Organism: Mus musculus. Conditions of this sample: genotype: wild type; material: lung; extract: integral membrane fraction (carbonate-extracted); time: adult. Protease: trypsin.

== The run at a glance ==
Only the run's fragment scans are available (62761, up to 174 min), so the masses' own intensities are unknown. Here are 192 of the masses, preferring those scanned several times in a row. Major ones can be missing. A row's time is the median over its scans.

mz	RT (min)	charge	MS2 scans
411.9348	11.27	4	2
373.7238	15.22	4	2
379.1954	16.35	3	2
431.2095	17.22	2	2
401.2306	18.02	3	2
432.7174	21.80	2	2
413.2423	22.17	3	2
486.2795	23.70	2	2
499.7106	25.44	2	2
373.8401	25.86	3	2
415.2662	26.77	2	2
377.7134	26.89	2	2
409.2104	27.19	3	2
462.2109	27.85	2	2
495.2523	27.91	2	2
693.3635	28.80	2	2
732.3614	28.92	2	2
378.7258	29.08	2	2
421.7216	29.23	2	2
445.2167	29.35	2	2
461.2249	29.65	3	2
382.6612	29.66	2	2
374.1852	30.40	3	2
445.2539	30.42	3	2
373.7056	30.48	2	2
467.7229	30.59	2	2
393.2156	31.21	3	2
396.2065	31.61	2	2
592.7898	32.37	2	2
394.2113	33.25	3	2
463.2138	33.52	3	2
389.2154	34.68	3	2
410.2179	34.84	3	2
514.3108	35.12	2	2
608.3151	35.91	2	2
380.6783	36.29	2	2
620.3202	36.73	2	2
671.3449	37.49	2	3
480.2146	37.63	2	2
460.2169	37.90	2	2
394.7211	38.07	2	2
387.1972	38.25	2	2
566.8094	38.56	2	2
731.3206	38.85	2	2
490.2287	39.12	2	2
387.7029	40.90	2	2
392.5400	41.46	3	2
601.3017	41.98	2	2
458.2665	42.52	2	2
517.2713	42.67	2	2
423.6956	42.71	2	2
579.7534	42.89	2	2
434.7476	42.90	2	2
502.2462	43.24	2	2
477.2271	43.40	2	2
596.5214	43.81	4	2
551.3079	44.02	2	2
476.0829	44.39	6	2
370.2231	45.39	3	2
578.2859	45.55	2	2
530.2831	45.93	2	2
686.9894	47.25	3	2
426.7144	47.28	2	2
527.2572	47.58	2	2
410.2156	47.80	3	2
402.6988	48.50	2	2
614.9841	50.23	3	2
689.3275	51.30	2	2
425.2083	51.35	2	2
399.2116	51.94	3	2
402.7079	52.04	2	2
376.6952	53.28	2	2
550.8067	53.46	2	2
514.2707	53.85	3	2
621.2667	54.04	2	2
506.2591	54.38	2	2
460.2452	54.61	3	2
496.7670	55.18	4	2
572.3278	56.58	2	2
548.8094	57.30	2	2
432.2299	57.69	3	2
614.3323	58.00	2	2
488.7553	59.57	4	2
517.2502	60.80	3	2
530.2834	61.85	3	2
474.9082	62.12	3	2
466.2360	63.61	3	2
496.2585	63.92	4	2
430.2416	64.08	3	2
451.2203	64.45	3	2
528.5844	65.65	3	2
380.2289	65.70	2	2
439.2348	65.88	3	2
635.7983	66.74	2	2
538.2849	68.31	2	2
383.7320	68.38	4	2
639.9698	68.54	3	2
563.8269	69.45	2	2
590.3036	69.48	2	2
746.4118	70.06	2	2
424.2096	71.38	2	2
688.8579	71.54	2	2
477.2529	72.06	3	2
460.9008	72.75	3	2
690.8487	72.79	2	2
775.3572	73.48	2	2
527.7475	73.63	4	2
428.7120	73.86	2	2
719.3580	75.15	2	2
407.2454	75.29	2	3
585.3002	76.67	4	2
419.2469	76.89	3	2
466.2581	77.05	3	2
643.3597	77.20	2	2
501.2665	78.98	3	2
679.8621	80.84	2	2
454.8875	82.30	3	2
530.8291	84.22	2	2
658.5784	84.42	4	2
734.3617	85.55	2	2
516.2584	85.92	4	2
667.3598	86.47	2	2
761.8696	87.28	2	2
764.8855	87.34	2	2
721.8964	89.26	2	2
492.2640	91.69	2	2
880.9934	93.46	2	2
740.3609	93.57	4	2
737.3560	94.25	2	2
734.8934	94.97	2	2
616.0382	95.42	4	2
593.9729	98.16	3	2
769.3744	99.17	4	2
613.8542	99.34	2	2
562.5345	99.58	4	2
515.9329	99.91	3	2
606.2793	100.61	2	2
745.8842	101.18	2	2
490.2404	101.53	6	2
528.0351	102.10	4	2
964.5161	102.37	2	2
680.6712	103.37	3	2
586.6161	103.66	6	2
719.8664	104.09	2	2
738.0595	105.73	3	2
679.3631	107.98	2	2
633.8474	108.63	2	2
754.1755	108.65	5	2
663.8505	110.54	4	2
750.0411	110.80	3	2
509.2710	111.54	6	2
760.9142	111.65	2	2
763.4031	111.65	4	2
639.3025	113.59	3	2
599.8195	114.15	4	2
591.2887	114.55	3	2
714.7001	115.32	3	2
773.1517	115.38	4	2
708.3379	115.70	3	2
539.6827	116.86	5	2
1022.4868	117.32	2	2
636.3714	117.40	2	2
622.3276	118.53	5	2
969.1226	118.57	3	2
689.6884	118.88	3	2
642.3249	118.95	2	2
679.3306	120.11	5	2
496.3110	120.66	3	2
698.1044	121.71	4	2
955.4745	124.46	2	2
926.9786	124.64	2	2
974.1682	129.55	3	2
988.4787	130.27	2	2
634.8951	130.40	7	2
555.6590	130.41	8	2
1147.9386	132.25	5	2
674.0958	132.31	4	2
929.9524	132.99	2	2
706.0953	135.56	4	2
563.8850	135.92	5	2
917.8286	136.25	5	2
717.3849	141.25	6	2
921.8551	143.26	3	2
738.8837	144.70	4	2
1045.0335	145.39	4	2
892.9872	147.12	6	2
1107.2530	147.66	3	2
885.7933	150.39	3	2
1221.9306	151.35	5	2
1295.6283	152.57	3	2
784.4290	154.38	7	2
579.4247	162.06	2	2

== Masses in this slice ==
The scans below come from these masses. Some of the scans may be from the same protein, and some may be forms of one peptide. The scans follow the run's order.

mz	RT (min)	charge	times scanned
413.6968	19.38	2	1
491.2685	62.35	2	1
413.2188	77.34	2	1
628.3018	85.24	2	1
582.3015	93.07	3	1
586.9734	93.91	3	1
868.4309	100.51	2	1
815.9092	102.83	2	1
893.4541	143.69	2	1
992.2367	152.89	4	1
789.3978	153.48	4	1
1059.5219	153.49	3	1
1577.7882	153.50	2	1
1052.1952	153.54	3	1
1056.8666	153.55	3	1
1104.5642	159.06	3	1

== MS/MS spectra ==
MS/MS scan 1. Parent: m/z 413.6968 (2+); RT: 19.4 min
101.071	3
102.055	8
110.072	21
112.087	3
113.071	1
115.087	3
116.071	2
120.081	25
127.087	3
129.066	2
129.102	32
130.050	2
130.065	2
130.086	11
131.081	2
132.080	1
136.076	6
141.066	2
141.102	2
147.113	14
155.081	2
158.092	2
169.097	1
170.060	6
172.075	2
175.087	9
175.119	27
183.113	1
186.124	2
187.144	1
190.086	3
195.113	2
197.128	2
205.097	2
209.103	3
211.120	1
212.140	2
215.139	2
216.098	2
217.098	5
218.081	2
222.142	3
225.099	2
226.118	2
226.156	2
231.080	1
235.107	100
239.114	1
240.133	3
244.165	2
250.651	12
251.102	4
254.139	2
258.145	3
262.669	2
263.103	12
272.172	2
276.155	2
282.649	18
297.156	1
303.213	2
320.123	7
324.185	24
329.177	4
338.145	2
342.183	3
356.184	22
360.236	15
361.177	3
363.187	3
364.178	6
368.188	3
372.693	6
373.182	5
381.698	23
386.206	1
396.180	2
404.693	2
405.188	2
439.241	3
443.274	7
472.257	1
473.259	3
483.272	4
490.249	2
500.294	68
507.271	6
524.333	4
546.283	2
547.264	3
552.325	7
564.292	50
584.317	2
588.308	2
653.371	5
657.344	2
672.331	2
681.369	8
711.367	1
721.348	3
Rank 1: DFGM(+15.99)GKR (secure)
Protein: Cytochrome P450 (Cyp2b10, G3X8Q9) (or a close relative)
Labelled peaks: a2+ at 235.107 | y5-CH4SO+ at 500.294 | y5+ at 564.292 | y1+ at 175.119 | F immonium at 120.081 | y6-CH4SO++ at 324.185 | prec-CH4SO++ at 381.698 | y6++ at 356.184 | y5++ at 282.649 | y3+ at 360.236 | y5-CH4SO++ at 250.651 | b2+ at 263.103 | y4-CH4SO+ at 443.274 | b3+ at 320.123 | y4+ at 507.271 | y4-CH4SO++ at 222.142 | y5-NH3+ at 547.264 | R-NH3 immonium at 112.087 | y4++ at 254.139 | y1-NH3+ at 158.092 | int. FG at 205.097 | y4-NH3+ at 490.249 | int. GK at 186.124 | prec-NH3++ at 405.188 | y2+ at 303.213 | prec-H2O++ at 404.693 | y6+ at 711.367

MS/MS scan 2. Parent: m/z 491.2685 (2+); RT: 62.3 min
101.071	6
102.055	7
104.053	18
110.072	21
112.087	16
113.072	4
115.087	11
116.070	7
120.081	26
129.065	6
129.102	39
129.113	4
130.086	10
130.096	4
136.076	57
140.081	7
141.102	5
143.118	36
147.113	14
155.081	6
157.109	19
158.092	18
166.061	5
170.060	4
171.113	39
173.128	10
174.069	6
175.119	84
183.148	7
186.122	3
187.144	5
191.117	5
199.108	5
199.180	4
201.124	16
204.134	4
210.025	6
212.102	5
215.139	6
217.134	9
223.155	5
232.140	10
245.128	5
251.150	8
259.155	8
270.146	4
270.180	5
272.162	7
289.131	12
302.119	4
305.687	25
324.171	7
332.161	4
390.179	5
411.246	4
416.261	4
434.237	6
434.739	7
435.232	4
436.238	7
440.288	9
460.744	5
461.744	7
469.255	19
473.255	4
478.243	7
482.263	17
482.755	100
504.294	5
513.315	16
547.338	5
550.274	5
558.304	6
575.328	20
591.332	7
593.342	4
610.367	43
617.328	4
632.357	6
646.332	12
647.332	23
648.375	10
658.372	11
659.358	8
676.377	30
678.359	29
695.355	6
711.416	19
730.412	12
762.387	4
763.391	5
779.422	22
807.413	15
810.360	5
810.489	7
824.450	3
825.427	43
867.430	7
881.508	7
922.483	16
Rank 1: RFSLATMR (secure)
Protein: Cytochrome P450 (Cyp2b10, G3X8Q9) (or a close relative)
Labelled peaks: prec-NH3++ at 482.755 | y1+ at 175.119 | y7+ at 825.427 | b6+ at 676.377 | y6+ at 678.359 | F immonium at 120.081 | a7+ at 779.422 | b5+ at 575.328 | y1-H2O+ at 157.109 | y1-NH3+ at 158.092 | M immonium at 104.053 | prec-H2O++ at 482.263 | R-NH3 immonium at 112.087 | b7+ at 807.413 | y2-NH3+ at 289.131 | b6-H2O+ at 658.372 | b6-NH3+ at 659.358 | y5+ at 591.332 | int. SLA at 272.162 | y4+ at 478.243 | b5-NH3+ at 558.304 | y3-NH3+ at 390.179 | a5+ at 547.338 | b4+ at 504.294 | a1+ at 129.113

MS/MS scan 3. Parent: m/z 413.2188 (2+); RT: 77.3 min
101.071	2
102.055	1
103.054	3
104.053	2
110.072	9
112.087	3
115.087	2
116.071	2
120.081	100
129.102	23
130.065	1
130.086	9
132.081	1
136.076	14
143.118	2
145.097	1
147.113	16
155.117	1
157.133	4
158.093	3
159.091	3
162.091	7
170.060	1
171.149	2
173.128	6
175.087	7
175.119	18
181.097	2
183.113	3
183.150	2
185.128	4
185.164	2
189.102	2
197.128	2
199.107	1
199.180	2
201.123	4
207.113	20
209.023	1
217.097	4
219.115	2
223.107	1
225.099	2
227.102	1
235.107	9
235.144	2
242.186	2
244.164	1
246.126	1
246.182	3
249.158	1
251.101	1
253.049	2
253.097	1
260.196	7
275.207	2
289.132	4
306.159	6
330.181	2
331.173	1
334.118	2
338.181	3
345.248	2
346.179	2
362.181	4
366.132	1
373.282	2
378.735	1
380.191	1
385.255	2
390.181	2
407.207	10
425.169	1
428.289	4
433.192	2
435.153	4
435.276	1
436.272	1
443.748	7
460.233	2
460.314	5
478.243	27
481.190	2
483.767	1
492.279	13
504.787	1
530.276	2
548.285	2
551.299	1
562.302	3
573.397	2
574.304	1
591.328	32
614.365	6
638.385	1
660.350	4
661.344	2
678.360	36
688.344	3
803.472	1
Compared with scan 2, this peptide measures about 156.10 Da lighter. Shared peaks include scan 2's y1+, y4+, y5+ and y6+.
Rank 1: FSLATMR (secure)
Protein: Cytochrome P450 (Cyp2b10, G3X8Q9) (or a close relative)
Labelled peaks: F immonium at 120.081 | y6+ at 678.360 | y5+ at 591.328 | y4+ at 478.243 | a2+ at 207.113 | y1+ at 175.119 | y3+ at 407.207 | b2+ at 235.107 | int. SL-CO at 173.128 | y2+ at 306.159 | int. SL at 201.123 | int. LA-CO at 157.133 | y6-H2O+ at 660.350 | y2-NH3+ at 289.132 | int. LA at 185.128 | b2-H2O+ at 217.097 | y1-NH3+ at 158.093 | R-NH3 immonium at 112.087 | int. SL-H2O at 183.113 | b3-H2O+ at 330.181 | y3-NH3+ at 390.181 | y4-H2O+ at 460.233 | M immonium at 104.053 | y6-NH3++ at 331.173 | y5-NH3+ at 574.304

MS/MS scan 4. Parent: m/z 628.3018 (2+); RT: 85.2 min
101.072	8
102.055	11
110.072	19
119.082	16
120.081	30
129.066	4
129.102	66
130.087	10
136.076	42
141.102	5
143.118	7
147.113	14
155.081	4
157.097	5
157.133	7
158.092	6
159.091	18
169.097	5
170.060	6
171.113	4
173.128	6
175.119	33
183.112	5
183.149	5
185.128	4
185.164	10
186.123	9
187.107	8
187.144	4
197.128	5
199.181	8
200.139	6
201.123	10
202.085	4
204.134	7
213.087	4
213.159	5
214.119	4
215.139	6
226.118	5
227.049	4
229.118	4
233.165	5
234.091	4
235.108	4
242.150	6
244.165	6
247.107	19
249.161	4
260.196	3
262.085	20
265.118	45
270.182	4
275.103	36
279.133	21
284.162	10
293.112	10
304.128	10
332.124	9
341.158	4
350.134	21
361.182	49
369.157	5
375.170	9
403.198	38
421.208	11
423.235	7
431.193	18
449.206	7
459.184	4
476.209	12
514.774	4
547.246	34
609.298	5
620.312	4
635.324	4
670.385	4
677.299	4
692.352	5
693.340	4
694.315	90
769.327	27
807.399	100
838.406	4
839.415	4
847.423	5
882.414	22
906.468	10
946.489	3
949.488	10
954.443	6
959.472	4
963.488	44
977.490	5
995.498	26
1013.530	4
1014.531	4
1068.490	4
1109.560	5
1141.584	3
Rank 1: EYGVIFAN(+0.98)GER (secure)
Protein: Cytochrome P450 (Cyp2b10, G3X8Q9)
Labelled peaks: y7+ at 807.399 | y6+ at 694.315 | int. GV-CO at 129.102 | y3+ at 361.182 | a2+ at 265.118 | y9+ at 963.488 | Y immonium at 136.076 | b2-H2O+ at 275.103 | y5+ at 547.246 | y1+ at 175.119 | F immonium at 120.081 | b3+ at 350.134 | b4-H2O+ at 431.193 | y4+ at 476.209 | a1+ at 102.055 | a4+ at 421.208 | b2+ at 293.112 | y8+ at 906.468 | int. VI-CO at 185.164 | b3-H2O+ at 332.124 | b4+ at 449.206 | y1-NH3+ at 158.092 | int. GV at 157.097 | int. VI at 213.159 | int. GVI at 270.182 | y4-NH3+ at 459.184

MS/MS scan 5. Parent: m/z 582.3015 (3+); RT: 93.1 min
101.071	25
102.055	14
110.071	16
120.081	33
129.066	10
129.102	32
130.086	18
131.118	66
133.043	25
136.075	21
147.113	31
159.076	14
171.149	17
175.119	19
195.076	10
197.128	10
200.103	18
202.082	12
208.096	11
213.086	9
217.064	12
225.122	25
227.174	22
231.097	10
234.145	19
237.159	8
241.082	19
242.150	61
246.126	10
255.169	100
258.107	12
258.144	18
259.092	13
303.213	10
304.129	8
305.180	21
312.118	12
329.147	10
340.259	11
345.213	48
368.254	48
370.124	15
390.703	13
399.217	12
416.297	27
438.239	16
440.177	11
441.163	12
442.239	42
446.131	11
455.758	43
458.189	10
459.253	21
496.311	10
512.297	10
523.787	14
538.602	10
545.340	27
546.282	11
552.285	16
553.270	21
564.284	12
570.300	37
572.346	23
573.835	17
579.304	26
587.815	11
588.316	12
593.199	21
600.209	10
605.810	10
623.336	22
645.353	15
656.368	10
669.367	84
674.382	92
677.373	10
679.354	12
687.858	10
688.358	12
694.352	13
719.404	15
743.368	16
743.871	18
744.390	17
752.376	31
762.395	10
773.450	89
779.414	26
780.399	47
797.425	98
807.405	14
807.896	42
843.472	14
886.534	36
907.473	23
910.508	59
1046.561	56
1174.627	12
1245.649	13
Rank 1: IQEEAQC(+57.02)LVEELRK (secure)
Protein: Cytochrome P450 (Cyp2b10, G3X8Q9)
Labelled peaks: y5+ at 674.382 | y6+ at 773.450 | b2+ at 242.150 | y8+ at 1046.561 | y13-NH3++ at 807.896 | y7+ at 886.534 | y1-H2O+ at 129.102 | y1+ at 147.113 | y12++ at 752.376 | y3+ at 416.297 | y4+ at 545.340 | y9-NH3++ at 579.304 | C(cam) immonium at 133.043 | Q immonium at 101.071 | b2-NH3+ at 225.122 | y10++ at 623.336 | y12-H2O++ isotope at 743.871 | y1-NH3+ at 130.086 | y12-H2O++ at 743.368 | y13-H2O++ at 807.405 | E immonium at 102.055 | y8++ at 523.787 | y10+ at 1245.649 | y9+ at 1174.627 | y11++ isotope at 688.358 | y9++ isotope at 588.316 | y9++ at 587.815 | y2+ at 303.213 | y11++ at 687.858 | y5-H2O+ at 656.368 | int. QEEA at 458.189 | int. EAQ at 329.147

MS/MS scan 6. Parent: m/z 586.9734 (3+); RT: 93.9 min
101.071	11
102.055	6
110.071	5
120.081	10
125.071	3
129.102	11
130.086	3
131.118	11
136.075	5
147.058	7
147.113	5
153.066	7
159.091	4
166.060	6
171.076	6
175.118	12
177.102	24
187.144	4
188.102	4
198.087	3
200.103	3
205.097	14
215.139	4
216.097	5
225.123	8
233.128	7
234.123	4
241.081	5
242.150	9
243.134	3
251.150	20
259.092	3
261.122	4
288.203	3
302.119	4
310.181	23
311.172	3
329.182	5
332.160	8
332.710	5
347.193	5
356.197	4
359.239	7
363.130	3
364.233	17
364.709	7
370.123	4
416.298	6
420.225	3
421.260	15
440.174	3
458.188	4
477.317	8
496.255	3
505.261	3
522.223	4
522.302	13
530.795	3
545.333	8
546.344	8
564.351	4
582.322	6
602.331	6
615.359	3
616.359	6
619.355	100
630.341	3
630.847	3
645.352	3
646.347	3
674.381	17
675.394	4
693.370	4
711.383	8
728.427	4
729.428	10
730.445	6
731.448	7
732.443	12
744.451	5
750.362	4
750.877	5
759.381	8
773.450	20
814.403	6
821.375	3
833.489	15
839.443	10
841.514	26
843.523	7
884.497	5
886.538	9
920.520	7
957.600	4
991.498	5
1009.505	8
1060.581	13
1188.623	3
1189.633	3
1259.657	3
Against scan 5, the neutral mass is about 14.02 Da heavier. Shared peaks include that scan's b2+, y1+, y3+, y4+, y5+, y6+ and y7+. Moved by the same mass, divided by the ion's charge: scan 5's y8+ to 1060.581, y8++ to 530.795, y10++ to 630.341, y12++ to 759.381.
Rank 1: IQEEAQC(+71.04)LVEELRK (probable)
Protein: Cytochrome P450 (Cyp2b10, G3X8Q9)
Labelled peaks: y6+ at 773.450 | y5+ at 674.381 | y8+ at 1060.581 | y1-H2O+ at 129.102 | Q immonium at 101.071 | b2+ at 242.150 | y7+ at 886.538 | y12++ at 759.381 | y4+ at 545.333 | b2-NH3+ at 225.123 | y3+ at 416.298 | E immonium at 102.055 | y13-H2O++ at 814.403 | y5-NH3++ at 329.182 | y12-NH3++ at 750.877 | y1+ at 147.113 | y10++ isotope at 630.847 | y8++ at 530.795 | y1-NH3+ at 130.086 | y10++ at 630.341

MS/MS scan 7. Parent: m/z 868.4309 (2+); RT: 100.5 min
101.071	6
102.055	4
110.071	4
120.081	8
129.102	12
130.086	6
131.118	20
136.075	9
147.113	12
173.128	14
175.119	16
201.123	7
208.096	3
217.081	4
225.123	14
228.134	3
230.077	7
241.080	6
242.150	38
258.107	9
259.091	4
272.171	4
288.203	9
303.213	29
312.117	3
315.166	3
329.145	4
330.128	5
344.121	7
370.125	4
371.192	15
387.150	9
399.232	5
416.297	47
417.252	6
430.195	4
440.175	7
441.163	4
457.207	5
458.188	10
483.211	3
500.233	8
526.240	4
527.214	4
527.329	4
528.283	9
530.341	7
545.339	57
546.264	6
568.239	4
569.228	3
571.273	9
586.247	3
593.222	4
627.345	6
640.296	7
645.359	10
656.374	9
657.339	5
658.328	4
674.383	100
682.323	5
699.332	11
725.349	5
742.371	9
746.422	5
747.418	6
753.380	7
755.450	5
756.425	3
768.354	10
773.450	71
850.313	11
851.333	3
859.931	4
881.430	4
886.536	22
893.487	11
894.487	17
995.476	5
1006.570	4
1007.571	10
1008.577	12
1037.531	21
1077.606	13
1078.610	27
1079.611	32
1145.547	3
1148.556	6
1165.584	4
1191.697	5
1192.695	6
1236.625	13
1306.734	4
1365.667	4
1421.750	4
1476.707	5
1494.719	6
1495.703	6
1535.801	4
Compared with scan 5, this peptide measures about 9.04 Da lighter. Shared peaks include that scan's b2+, y1+, y2+, y3+, y4+, y5+, y6+ and y7+. Shifted by that mass: scan 5's y8+ to 1037.531, y9+ to 1165.584, y10+ to 1236.625.
Rank 1: IQEEAQC(+47.98)LVEELRK (probable)
Protein: Cytochrome P450 (Cyp2b10, G3X8Q9)
Labelled peaks: y5+ at 674.383 | y6+ at 773.450 | y4+ at 545.339 | y3+ at 416.297 | b2+ at 242.150 | y2+ at 303.213 | y7+ at 886.536 | y8+ at 1037.531 | b3+ at 371.192 | b2-NH3+ at 225.123 | y10+ at 1236.625 | y1+ at 147.113 | y1-H2O+ at 129.102 | b6+ at 699.332 | int. QEEA at 458.188 | int. QE at 258.107 | b5+ at 571.273 | y5-H2O+ at 656.374 | int. QEE at 387.150 | b4+ at 500.233 | y12+ at 1494.719 | Q immonium at 101.071 | y9-NH3+ at 1148.556 | int. EE-H2O at 241.080 | y1-NH3+ at 130.086 | y12-H2O+ at 1476.707 | int. ELR at 399.232 | int. EEA at 330.128 | int. EE at 259.091 | y11+ at 1365.667 | E immonium at 102.055 | int. EAQ at 329.145 | y4-H2O+ at 527.329 | y9+ at 1165.584 | int. EEA-H2O at 312.117 | y6-NH3+ at 756.425 | b4-NH3+ at 483.211

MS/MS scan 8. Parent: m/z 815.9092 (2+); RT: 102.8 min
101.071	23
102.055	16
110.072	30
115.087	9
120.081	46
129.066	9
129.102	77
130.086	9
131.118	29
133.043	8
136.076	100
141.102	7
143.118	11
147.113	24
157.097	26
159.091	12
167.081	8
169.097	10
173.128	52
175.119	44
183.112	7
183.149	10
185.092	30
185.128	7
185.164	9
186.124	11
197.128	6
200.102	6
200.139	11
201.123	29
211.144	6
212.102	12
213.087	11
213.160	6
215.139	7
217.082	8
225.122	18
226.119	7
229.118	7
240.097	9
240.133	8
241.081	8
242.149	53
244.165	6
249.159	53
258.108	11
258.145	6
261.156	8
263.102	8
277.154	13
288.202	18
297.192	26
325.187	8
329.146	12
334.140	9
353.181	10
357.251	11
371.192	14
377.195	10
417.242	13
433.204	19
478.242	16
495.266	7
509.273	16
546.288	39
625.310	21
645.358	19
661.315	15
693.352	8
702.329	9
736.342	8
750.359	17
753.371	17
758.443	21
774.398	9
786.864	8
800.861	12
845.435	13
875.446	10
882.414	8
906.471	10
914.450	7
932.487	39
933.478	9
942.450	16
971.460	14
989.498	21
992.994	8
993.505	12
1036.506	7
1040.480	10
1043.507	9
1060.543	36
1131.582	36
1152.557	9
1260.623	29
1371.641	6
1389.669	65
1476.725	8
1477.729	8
Relative to scan 6, the neutral mass is about 128.09 Da lighter. Recurring here: scan 6's b2+. Moved by the same mass: that scan's y3+ to 288.202 (y2+ here), y4+ to 417.242 (y3+ here), y5+ to 546.288 (y4+ here), y6+ to 645.358 (y5+ here), y7+ to 758.443 (y6+ here).
Rank 1: IQEEAQC(+71.04)LVEELR (favoured)
Protein: Cytochrome P450 (Cyp2b10, G3X8Q9), if the peptide is right
Labelled peaks: y11+ at 1389.669 | b2+ at 242.149 | y1+ at 175.119 | y7+ at 932.487 | y4+ at 546.288 | y9+ at 1131.582 | y8+ at 1060.543 | y10+ at 1260.623 | Q immonium at 101.071 | y6+ at 758.443 | y5+ at 645.358 | b2-NH3+ at 225.122 | y2+ at 288.202 | y12-H2O++ at 750.359 | E immonium at 102.055 | b3+ at 371.192 | y3+ at 417.242 | int. EAQ at 329.146 | b3-H2O+ at 353.181

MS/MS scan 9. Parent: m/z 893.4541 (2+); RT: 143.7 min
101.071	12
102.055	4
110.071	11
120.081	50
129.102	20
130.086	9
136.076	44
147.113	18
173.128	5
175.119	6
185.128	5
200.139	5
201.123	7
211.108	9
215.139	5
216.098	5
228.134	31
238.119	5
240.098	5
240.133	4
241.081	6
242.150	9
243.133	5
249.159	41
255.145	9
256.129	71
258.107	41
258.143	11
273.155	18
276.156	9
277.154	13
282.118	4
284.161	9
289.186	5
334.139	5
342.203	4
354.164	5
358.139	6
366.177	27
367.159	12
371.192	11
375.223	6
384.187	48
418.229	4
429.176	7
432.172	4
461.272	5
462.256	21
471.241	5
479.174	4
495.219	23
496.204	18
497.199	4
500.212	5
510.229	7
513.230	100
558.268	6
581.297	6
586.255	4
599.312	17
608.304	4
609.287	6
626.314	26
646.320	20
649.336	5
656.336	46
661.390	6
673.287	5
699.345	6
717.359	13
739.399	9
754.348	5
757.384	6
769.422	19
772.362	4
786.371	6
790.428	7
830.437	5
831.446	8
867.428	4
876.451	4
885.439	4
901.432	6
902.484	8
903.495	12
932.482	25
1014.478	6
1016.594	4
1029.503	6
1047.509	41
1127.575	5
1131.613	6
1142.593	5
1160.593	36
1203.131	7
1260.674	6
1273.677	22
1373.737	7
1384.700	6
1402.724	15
Rank 1: (+27.99)-NLQELLDYIGHSVEK (favoured); or (+27.99)-NLQEILDYIGHSVEK (outside chance)
Mass alone cannot separate the I and L versions.
Protein: Cytochrome P450 (Cyp2b10, G3X8Q9), if the peptide is right
Labelled peaks for the first candidate: b4+ at 513.230 | b2+ at 256.129 | b3+ at 384.187 | y6+ at 656.336 | Y immonium at 136.076 | y9+ at 1047.509 | int. QE at 258.107 | int. YI-CO at 249.159 | y10+ at 1160.593 | a2+ at 228.134 | b3-H2O+ at 366.177 | b5+ at 626.314 | y8+ at 932.482 | b4-H2O+ at 495.219 | y11+ at 1273.677 | y4+ at 462.256 | y1-H2O+ at 129.102 | y7+ at 769.422 | y1+ at 147.113 | b4-NH3+ at 496.204 | y5+ at 599.312 | y12+ at 1402.724 | int. YI at 277.154 | b3-NH3+ at 367.159 | Q immonium at 101.071 | int. LQE at 371.192 | y2-H2O+ at 258.143 | H immonium at 110.071 | y2+ at 276.156 | y1-NH3+ at 130.086 | int. LQ at 242.150 | b6+ at 739.399 | y12-H2O+ at 1384.700 | b5-NH3+ at 609.287 | y9-H2O+ at 1029.503 | y13-NH3++ at 757.384 | y3+ at 375.223 | int. ELLD at 471.241 | int. EL at 243.133 | b2-H2O+ at 238.119 | y10-H2O+ at 1142.593 | int. QE-H2O at 240.098 | int. EL-CO at 215.139 | b5-H2O+ at 608.304 | int. GHS at 282.118 | int. LLD at 342.203 | E immonium at 102.055

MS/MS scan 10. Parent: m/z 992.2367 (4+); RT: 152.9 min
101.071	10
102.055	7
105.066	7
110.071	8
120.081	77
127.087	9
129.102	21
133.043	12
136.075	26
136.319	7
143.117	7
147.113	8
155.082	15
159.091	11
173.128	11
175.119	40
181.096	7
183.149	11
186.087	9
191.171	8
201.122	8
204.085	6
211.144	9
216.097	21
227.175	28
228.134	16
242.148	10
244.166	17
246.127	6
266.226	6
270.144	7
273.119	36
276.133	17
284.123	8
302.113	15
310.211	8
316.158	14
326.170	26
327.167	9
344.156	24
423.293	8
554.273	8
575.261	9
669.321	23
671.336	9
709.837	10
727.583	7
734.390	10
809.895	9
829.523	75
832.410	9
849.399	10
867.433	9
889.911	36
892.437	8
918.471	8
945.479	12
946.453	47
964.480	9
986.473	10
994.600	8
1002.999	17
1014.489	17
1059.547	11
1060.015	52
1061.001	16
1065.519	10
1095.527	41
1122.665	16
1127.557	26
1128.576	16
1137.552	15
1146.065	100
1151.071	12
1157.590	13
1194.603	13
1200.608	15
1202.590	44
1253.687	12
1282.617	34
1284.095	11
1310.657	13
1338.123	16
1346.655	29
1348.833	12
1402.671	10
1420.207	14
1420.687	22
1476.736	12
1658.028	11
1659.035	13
Rank 1: SQGAPLDPTFLFQC(+57.02)ITANIIC(+57.02)SIVFGERFEYTDR (secure)
Protein: Cytochrome P450 (Cyp2b10, G3X8Q9)
Labelled peaks: y19++ at 1146.065 | F immonium at 120.081 | y17++ at 1060.015 | y15++ at 946.453 | y20++ at 1202.590 | y18++ at 1095.527 | y1+ at 175.119 | y14++ at 889.911 | b3+ at 273.119 | y21++ at 1282.617 | y22++ at 1346.655 | int. II at 227.175 | b11+ at 1127.557 | int. PLD at 326.170 | Y immonium at 136.075 | b4+ at 344.156 | b7+ at 669.321 | b2+ at 216.097 | b10+ at 1014.489 | int. FQ at 276.133 | y16++ at 1002.999 | y22-NH3++ at 1338.123 | int. NI at 228.134 | y19-NH3++ at 1137.552 | y23++ at 1420.207 | C(cam) immonium at 133.043 | y24++ at 1476.736 | int. PL-CO at 183.149 | int. SI-CO at 173.128 | y11++ at 709.837 | Q immonium at 101.071 | y7+ at 986.473 | b9-H2O+ at 849.399 | int. PTFLFQ at 734.390 | int. PL at 211.144 | y13++ at 809.895 | b9+ at 867.433 | int. PLDPTF at 671.336 | int. QG at 186.087 | int. SI at 201.122 | E immonium at 102.055

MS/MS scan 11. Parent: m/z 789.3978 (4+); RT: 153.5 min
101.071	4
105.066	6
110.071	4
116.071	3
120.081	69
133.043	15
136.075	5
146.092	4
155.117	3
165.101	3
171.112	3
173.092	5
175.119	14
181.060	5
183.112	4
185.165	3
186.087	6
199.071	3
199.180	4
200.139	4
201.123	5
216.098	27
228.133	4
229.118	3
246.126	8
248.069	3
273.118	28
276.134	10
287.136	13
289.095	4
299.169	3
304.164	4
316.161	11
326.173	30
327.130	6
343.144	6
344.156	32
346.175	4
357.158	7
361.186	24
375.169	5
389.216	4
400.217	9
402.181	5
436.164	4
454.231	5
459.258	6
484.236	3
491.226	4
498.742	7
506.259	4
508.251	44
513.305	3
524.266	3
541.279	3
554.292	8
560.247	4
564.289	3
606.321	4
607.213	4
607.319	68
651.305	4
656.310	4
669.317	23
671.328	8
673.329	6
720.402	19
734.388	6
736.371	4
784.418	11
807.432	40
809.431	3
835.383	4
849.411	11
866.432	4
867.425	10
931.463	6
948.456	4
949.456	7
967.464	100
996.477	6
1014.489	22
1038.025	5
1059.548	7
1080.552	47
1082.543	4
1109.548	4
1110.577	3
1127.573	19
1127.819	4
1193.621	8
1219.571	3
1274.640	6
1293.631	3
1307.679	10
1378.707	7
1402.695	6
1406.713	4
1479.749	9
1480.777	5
Relative to scan 10, the neutral mass is about 811.36 Da lighter. Recurring here: that scan's b2+, b3+, b4+, b7+, b9+, b10+, b11+ and y1+. Moved by the same mass, divided by the ion's charge: that scan's y14++ to 484.236 (y8++ here).
Rank 1: SQGAPLDPTFLFQC(+57.02)ITANIIC(+57.02)SIVFGER (secure)
Protein: Cytochrome P450 (Cyp2b10, G3X8Q9)
Labelled peaks: y8+ at 967.464 | F immonium at 120.081 | y5+ at 607.319 | y9+ at 1080.552 | y4+ at 508.251 | y7+ at 807.432 | b4+ at 344.156 | int. PLD at 326.173 | b3+ at 273.118 | b2+ at 216.098 | y3+ at 361.186 | b7+ at 669.317 | b10+ at 1014.489 | y6+ at 720.402 | b11+ at 1127.573 | C(cam) immonium at 133.043 | y1+ at 175.119 | y2-NH3+ at 287.136 | b9-H2O+ at 849.411 | a4+ at 316.161 | y11+ at 1307.679 | int. FQ at 276.134 | b9+ at 867.425 | int. ITAN at 400.217 | y13+ at 1479.749 | b6+ at 554.292 | y10+ at 1193.621 | y8-H2O+ at 949.456 | y12+ at 1378.707 | int. C(+57.02)IT-H2O at 357.158 | int. QG at 186.087 | b4-NH3+ at 327.130 | b12+ at 1274.640 | int. PTFL at 459.258 | b10-H2O+ at 996.477 | int. PTFLFQ at 734.388 | b13+ at 1402.695 | int. C(+57.02)IT at 375.169 | int. TA at 173.092 | int. SI at 201.123 | int. QC(+57.02)I at 402.181 | b11-H2O+ at 1109.548 | int. SI-H2O at 183.112 | int. QC(+57.02) at 289.095 | Q immonium at 101.071 | int. LFQ at 389.216 | y4-NH3+ at 491.226 | b7-H2O+ at 651.305 | int. NI-CO at 200.139 | y2+ at 304.164 | int. PTF at 346.175 | int. FQC(+57.02) at 436.164 | int. NI at 228.133 | int. ANI at 299.169 | y8++ at 484.236 | int. LD at 229.118 | int. C(+57.02)S at 248.069 | b2-NH3+ at 199.071

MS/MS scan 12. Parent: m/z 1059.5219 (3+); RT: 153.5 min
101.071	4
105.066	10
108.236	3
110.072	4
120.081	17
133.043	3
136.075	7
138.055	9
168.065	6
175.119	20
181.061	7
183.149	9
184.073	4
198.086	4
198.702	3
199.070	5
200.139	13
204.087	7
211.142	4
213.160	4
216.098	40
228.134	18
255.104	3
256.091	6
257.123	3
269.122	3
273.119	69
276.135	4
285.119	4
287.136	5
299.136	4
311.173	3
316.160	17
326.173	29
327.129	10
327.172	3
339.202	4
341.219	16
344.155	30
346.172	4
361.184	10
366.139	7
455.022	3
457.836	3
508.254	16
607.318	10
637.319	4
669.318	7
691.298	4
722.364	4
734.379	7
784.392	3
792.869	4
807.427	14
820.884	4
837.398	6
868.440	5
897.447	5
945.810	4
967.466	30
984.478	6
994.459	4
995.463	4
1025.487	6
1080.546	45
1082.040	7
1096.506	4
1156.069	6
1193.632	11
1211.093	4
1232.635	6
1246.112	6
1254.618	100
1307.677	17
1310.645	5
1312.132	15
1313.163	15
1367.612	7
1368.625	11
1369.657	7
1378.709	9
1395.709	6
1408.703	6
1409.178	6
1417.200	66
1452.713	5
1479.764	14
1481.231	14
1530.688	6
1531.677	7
Rank 1: none found

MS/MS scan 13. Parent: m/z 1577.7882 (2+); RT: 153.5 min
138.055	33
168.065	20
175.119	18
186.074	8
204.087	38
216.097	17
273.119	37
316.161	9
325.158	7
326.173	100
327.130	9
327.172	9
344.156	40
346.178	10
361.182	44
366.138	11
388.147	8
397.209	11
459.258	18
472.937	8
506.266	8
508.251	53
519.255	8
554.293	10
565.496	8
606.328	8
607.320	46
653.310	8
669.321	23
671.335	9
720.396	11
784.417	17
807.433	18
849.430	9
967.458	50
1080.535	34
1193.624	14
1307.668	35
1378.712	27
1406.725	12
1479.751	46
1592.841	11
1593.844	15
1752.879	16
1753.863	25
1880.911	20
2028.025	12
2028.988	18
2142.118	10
The same neutral mass as scan 11, at another charge and at about the same time. Recurring here: scan 11's y6+, y7+, y8+, y9+, y10+, y11+, y12+ and y13+.
Rank 1: SQGAPLDPTFLFQC(+57.02)ITANIIC(+57.02)SIVFGER (secure)
Protein: Cytochrome P450 (Cyp2b10, G3X8Q9)
Labelled peaks: int. PLD at 326.173 | y4+ at 508.251 | y8+ at 967.458 | y13+ at 1479.751 | y5+ at 607.320 | y3+ at 361.182 | b4+ at 344.156 | b3+ at 273.119 | y11+ at 1307.668 | y9+ at 1080.535 | y12+ at 1378.712 | b7+ at 669.321 | y16+ at 1880.911 | int. PTFL at 459.258 | y7+ at 807.433 | y1+ at 175.119 | b2+ at 216.097 | y15+ at 1752.879 | y14+ isotope at 1593.844 | y10+ at 1193.624 | y17+ at 2028.025 | int. APLD at 397.209 | y14+ at 1592.841 | y6+ at 720.396 | int. PTF at 346.178 | b6+ at 554.293 | a4+ at 316.161 | b4-NH3+ at 327.130 | int. PLDPTF at 671.335 | int. PTFLF at 606.328

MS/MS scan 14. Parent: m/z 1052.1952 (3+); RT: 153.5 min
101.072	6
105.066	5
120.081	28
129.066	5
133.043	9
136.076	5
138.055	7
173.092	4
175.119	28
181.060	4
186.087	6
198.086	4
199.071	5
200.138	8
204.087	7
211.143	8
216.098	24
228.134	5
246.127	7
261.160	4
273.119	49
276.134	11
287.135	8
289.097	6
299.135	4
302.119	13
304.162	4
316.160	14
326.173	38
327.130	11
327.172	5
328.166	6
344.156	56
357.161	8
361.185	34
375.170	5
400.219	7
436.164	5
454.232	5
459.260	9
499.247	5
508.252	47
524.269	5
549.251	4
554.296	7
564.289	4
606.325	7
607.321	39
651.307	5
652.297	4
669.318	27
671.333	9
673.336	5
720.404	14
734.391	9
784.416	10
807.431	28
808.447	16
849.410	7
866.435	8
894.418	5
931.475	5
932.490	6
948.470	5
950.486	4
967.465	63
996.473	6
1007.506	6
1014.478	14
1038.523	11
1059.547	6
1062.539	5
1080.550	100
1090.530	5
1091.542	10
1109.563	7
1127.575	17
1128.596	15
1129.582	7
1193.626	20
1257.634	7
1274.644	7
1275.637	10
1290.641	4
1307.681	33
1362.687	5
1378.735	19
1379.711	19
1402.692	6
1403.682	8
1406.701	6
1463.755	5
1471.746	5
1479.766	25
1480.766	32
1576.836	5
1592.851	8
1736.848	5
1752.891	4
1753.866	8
The same neutral mass as scan 11, in a different charge state and at about the same time. The peaks in common include scan 11's y5+, y6+, y7+, y8+, y9+, y10+, y11+ and y13+.
Rank 1: SQGAPLDPTFLFQC(+57.02)ITANIIC(+57.02)SIVFGER (secure)
Protein: Cytochrome P450 (Cyp2b10, G3X8Q9)
Labelled peaks: y9+ at 1080.550 | y8+ at 967.465 | b4+ at 344.156 | b3+ at 273.119 | y4+ at 508.252 | y5+ at 607.321 | int. PLD at 326.173 | y3+ at 361.185 | y11+ at 1307.681 | y13+ isotope at 1480.766 | y7+ at 807.431 | y1+ at 175.119 | F immonium at 120.081 | b7+ at 669.318 | y13+ at 1479.766 | b2+ at 216.098 | y10+ at 1193.626 | b11+ at 1127.575 | b10+ at 1014.478 | y6+ at 720.404 | a4+ at 316.160 | int. FQ at 276.134 | b4-NH3+ at 327.130 | b12+ isotope at 1275.637 | int. PTFL at 459.260 | C(cam) immonium at 133.043 | int. PTFLFQ at 734.391 | y2-NH3+ at 287.135 | int. PL at 211.143 | int. C(+57.02)IT-H2O at 357.161 | y14+ at 1592.851 | int. NI-CO at 200.138 | b6+ at 554.296 | b12+ at 1274.644 | int. ITAN at 400.219 | b11-H2O+ at 1109.563 | b9-H2O+ at 849.410 | int. PTFLF at 606.325 | b13+ at 1402.692 | b10-H2O+ at 996.473 | int. QC(+57.02) at 289.097 | int. QG at 186.087 | Q immonium at 101.072 | int. NI at 228.134 | int. FQC(+57.02) at 436.164 | int. GA at 129.066 | b7-H2O+ at 651.307 | int. PLDPT at 524.269 | int. C(+57.02)IT at 375.170 | y9-H2O+ at 1062.539 | b2-NH3+ at 199.071 | y15+ at 1752.891 | b7-NH3+ at 652.297 | y11-NH3+ at 1290.641 | b2-H2O+ at 198.086 | int. TA at 173.092 | int. LFQC(+57.02) at 549.251 | y2+ at 304.162 | int. FL at 261.160

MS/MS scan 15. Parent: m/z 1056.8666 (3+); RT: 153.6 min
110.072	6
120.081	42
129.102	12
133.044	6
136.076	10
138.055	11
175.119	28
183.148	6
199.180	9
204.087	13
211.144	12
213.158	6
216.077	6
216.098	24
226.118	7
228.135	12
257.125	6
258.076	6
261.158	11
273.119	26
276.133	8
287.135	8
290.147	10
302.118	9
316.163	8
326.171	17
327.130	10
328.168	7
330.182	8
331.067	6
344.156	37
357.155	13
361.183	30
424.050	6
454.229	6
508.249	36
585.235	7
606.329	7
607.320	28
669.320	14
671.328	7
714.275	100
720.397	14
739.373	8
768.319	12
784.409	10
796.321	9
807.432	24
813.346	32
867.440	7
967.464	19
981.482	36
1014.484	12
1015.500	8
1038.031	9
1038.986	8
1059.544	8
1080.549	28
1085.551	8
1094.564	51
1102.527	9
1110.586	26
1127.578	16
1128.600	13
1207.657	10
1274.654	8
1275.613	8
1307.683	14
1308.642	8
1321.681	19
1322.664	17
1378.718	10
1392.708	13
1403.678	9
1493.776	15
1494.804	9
Relative to scan 14, this peptide measures about 14.01 Da heavier. Recurring here: scan 14's b11+, b12+, y1+, y3+, y4+, y5+, y6+ and y7+. Shifted by that mass: scan 14's y8+ to 981.482, y9+ to 1094.564, y10+ to 1207.657, y11+ to 1321.681, y13+ to 1493.776.
Rank 1: SQGAPLDPTFLFQC(+57.02)ITANIIC(+71.04)SIVFGER (probable)
Protein: Cytochrome P450 (Cyp2b10, G3X8Q9)
Labelled peaks: y9+ at 1094.564 | F immonium at 120.081 | b4+ at 344.156 | y8+ at 981.482 | y4+ at 508.249 | y3+ at 361.183 | y5+ at 607.320 | y1+ at 175.119 | b3+ at 273.119 | b2+ at 216.098 | y7+ at 807.432 | y11+ at 1321.681 | int. PLD at 326.171 | b11+ at 1127.578 | y13+ at 1493.776 | b7+ at 669.320 | y6+ at 720.397 | int. PL at 211.144 | int. NI at 228.135 | b10+ at 1014.484 | int. FL at 261.158 | b4-NH3+ at 327.130 | y10+ at 1207.657 | y2-NH3+ at 287.135 | a4+ at 316.163 | b12+ at 1274.654 | int. FQ at 276.133 | int. GAP at 226.118 | int. PTFLF at 606.329 | int. PL-CO at 183.148 | C(cam) immonium at 133.044 | int. QGA at 257.125 | int. IV at 213.158

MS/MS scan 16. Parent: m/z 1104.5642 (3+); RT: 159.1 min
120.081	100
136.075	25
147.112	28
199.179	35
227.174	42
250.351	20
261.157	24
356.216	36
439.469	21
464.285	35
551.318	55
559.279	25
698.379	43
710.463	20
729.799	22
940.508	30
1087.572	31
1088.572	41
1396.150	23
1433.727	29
Rank 1: LLELFYQTFSLISSFSSQMFELFSGFLK picked at isotope +2 (probable)
Protein: Cytochrome P450 (Cyp2b10, G3X8Q9)
Labelled peaks: F immonium at 120.081 | y5+ at 551.318 | y6+ at 698.379 | b2+ at 227.174 | y9+ isotope at 1088.572 | b3+ at 356.216 | y4+ at 464.285 | a2+ at 199.179 | y9+ at 1087.572 | y8+ at 940.508 | y12+ at 1433.727 | y1+ at 147.112 | Y immonium at 136.075 | int. LF at 261.157

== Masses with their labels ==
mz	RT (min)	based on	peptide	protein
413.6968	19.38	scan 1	DFGM(+15.99)GKR	Cyp2b10 (or a close relative)
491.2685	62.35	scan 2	RFSLATMR	Cyp2b10 (or a close relative)
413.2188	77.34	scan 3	FSLATMR	Cyp2b10 (or a close relative)
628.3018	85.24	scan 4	EYGVIFAN(+0.98)GER	Cyp2b10
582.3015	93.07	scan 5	IQEEAQC(+57.02)LVEELRK	Cyp2b10
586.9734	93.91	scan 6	IQEEAQC(+71.04)LVEELRK	Cyp2b10
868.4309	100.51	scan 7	IQEEAQC(+47.98)LVEELRK	Cyp2b10
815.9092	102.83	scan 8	IQEEAQC(+71.04)LVEELR (uncertain)	Cyp2b10, if the peptide is right
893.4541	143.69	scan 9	(+27.99)-NLQELLDYIGHSVEK (uncertain)	Cyp2b10, if the peptide is right
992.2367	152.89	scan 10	SQGAPLDPTFLFQC(+57.02)ITANIIC(+57.02)SIVFGERFEYTDR	Cyp2b10
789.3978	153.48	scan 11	SQGAPLDPTFLFQC(+57.02)ITANIIC(+57.02)SIVFGER	Cyp2b10
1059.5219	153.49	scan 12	unassigned	-
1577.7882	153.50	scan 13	SQGAPLDPTFLFQC(+57.02)ITANIIC(+57.02)SIVFGER	Cyp2b10
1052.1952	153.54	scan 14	SQGAPLDPTFLFQC(+57.02)ITANIIC(+57.02)SIVFGER	Cyp2b10
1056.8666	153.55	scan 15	SQGAPLDPTFLFQC(+57.02)ITANIIC(+71.04)SIVFGER	Cyp2b10
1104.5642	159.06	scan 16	LLELFYQTFSLISSFSSQMFELFSGFLK picked at isotope +2	Cyp2b10

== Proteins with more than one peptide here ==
- Scans 1, 2, 3, 4, 5, 6, 7, 10, 11, 13, 14, 15 and 16: 8 peptides of Cytochrome P450 (Cyp2b10, G3X8Q9). These scans cover residues 110-120, 126-140, 146-193 and 198-225 of its 500 residues. 3 of the peptides could also come from a close relative. Scans 8 and 9 may belong here too.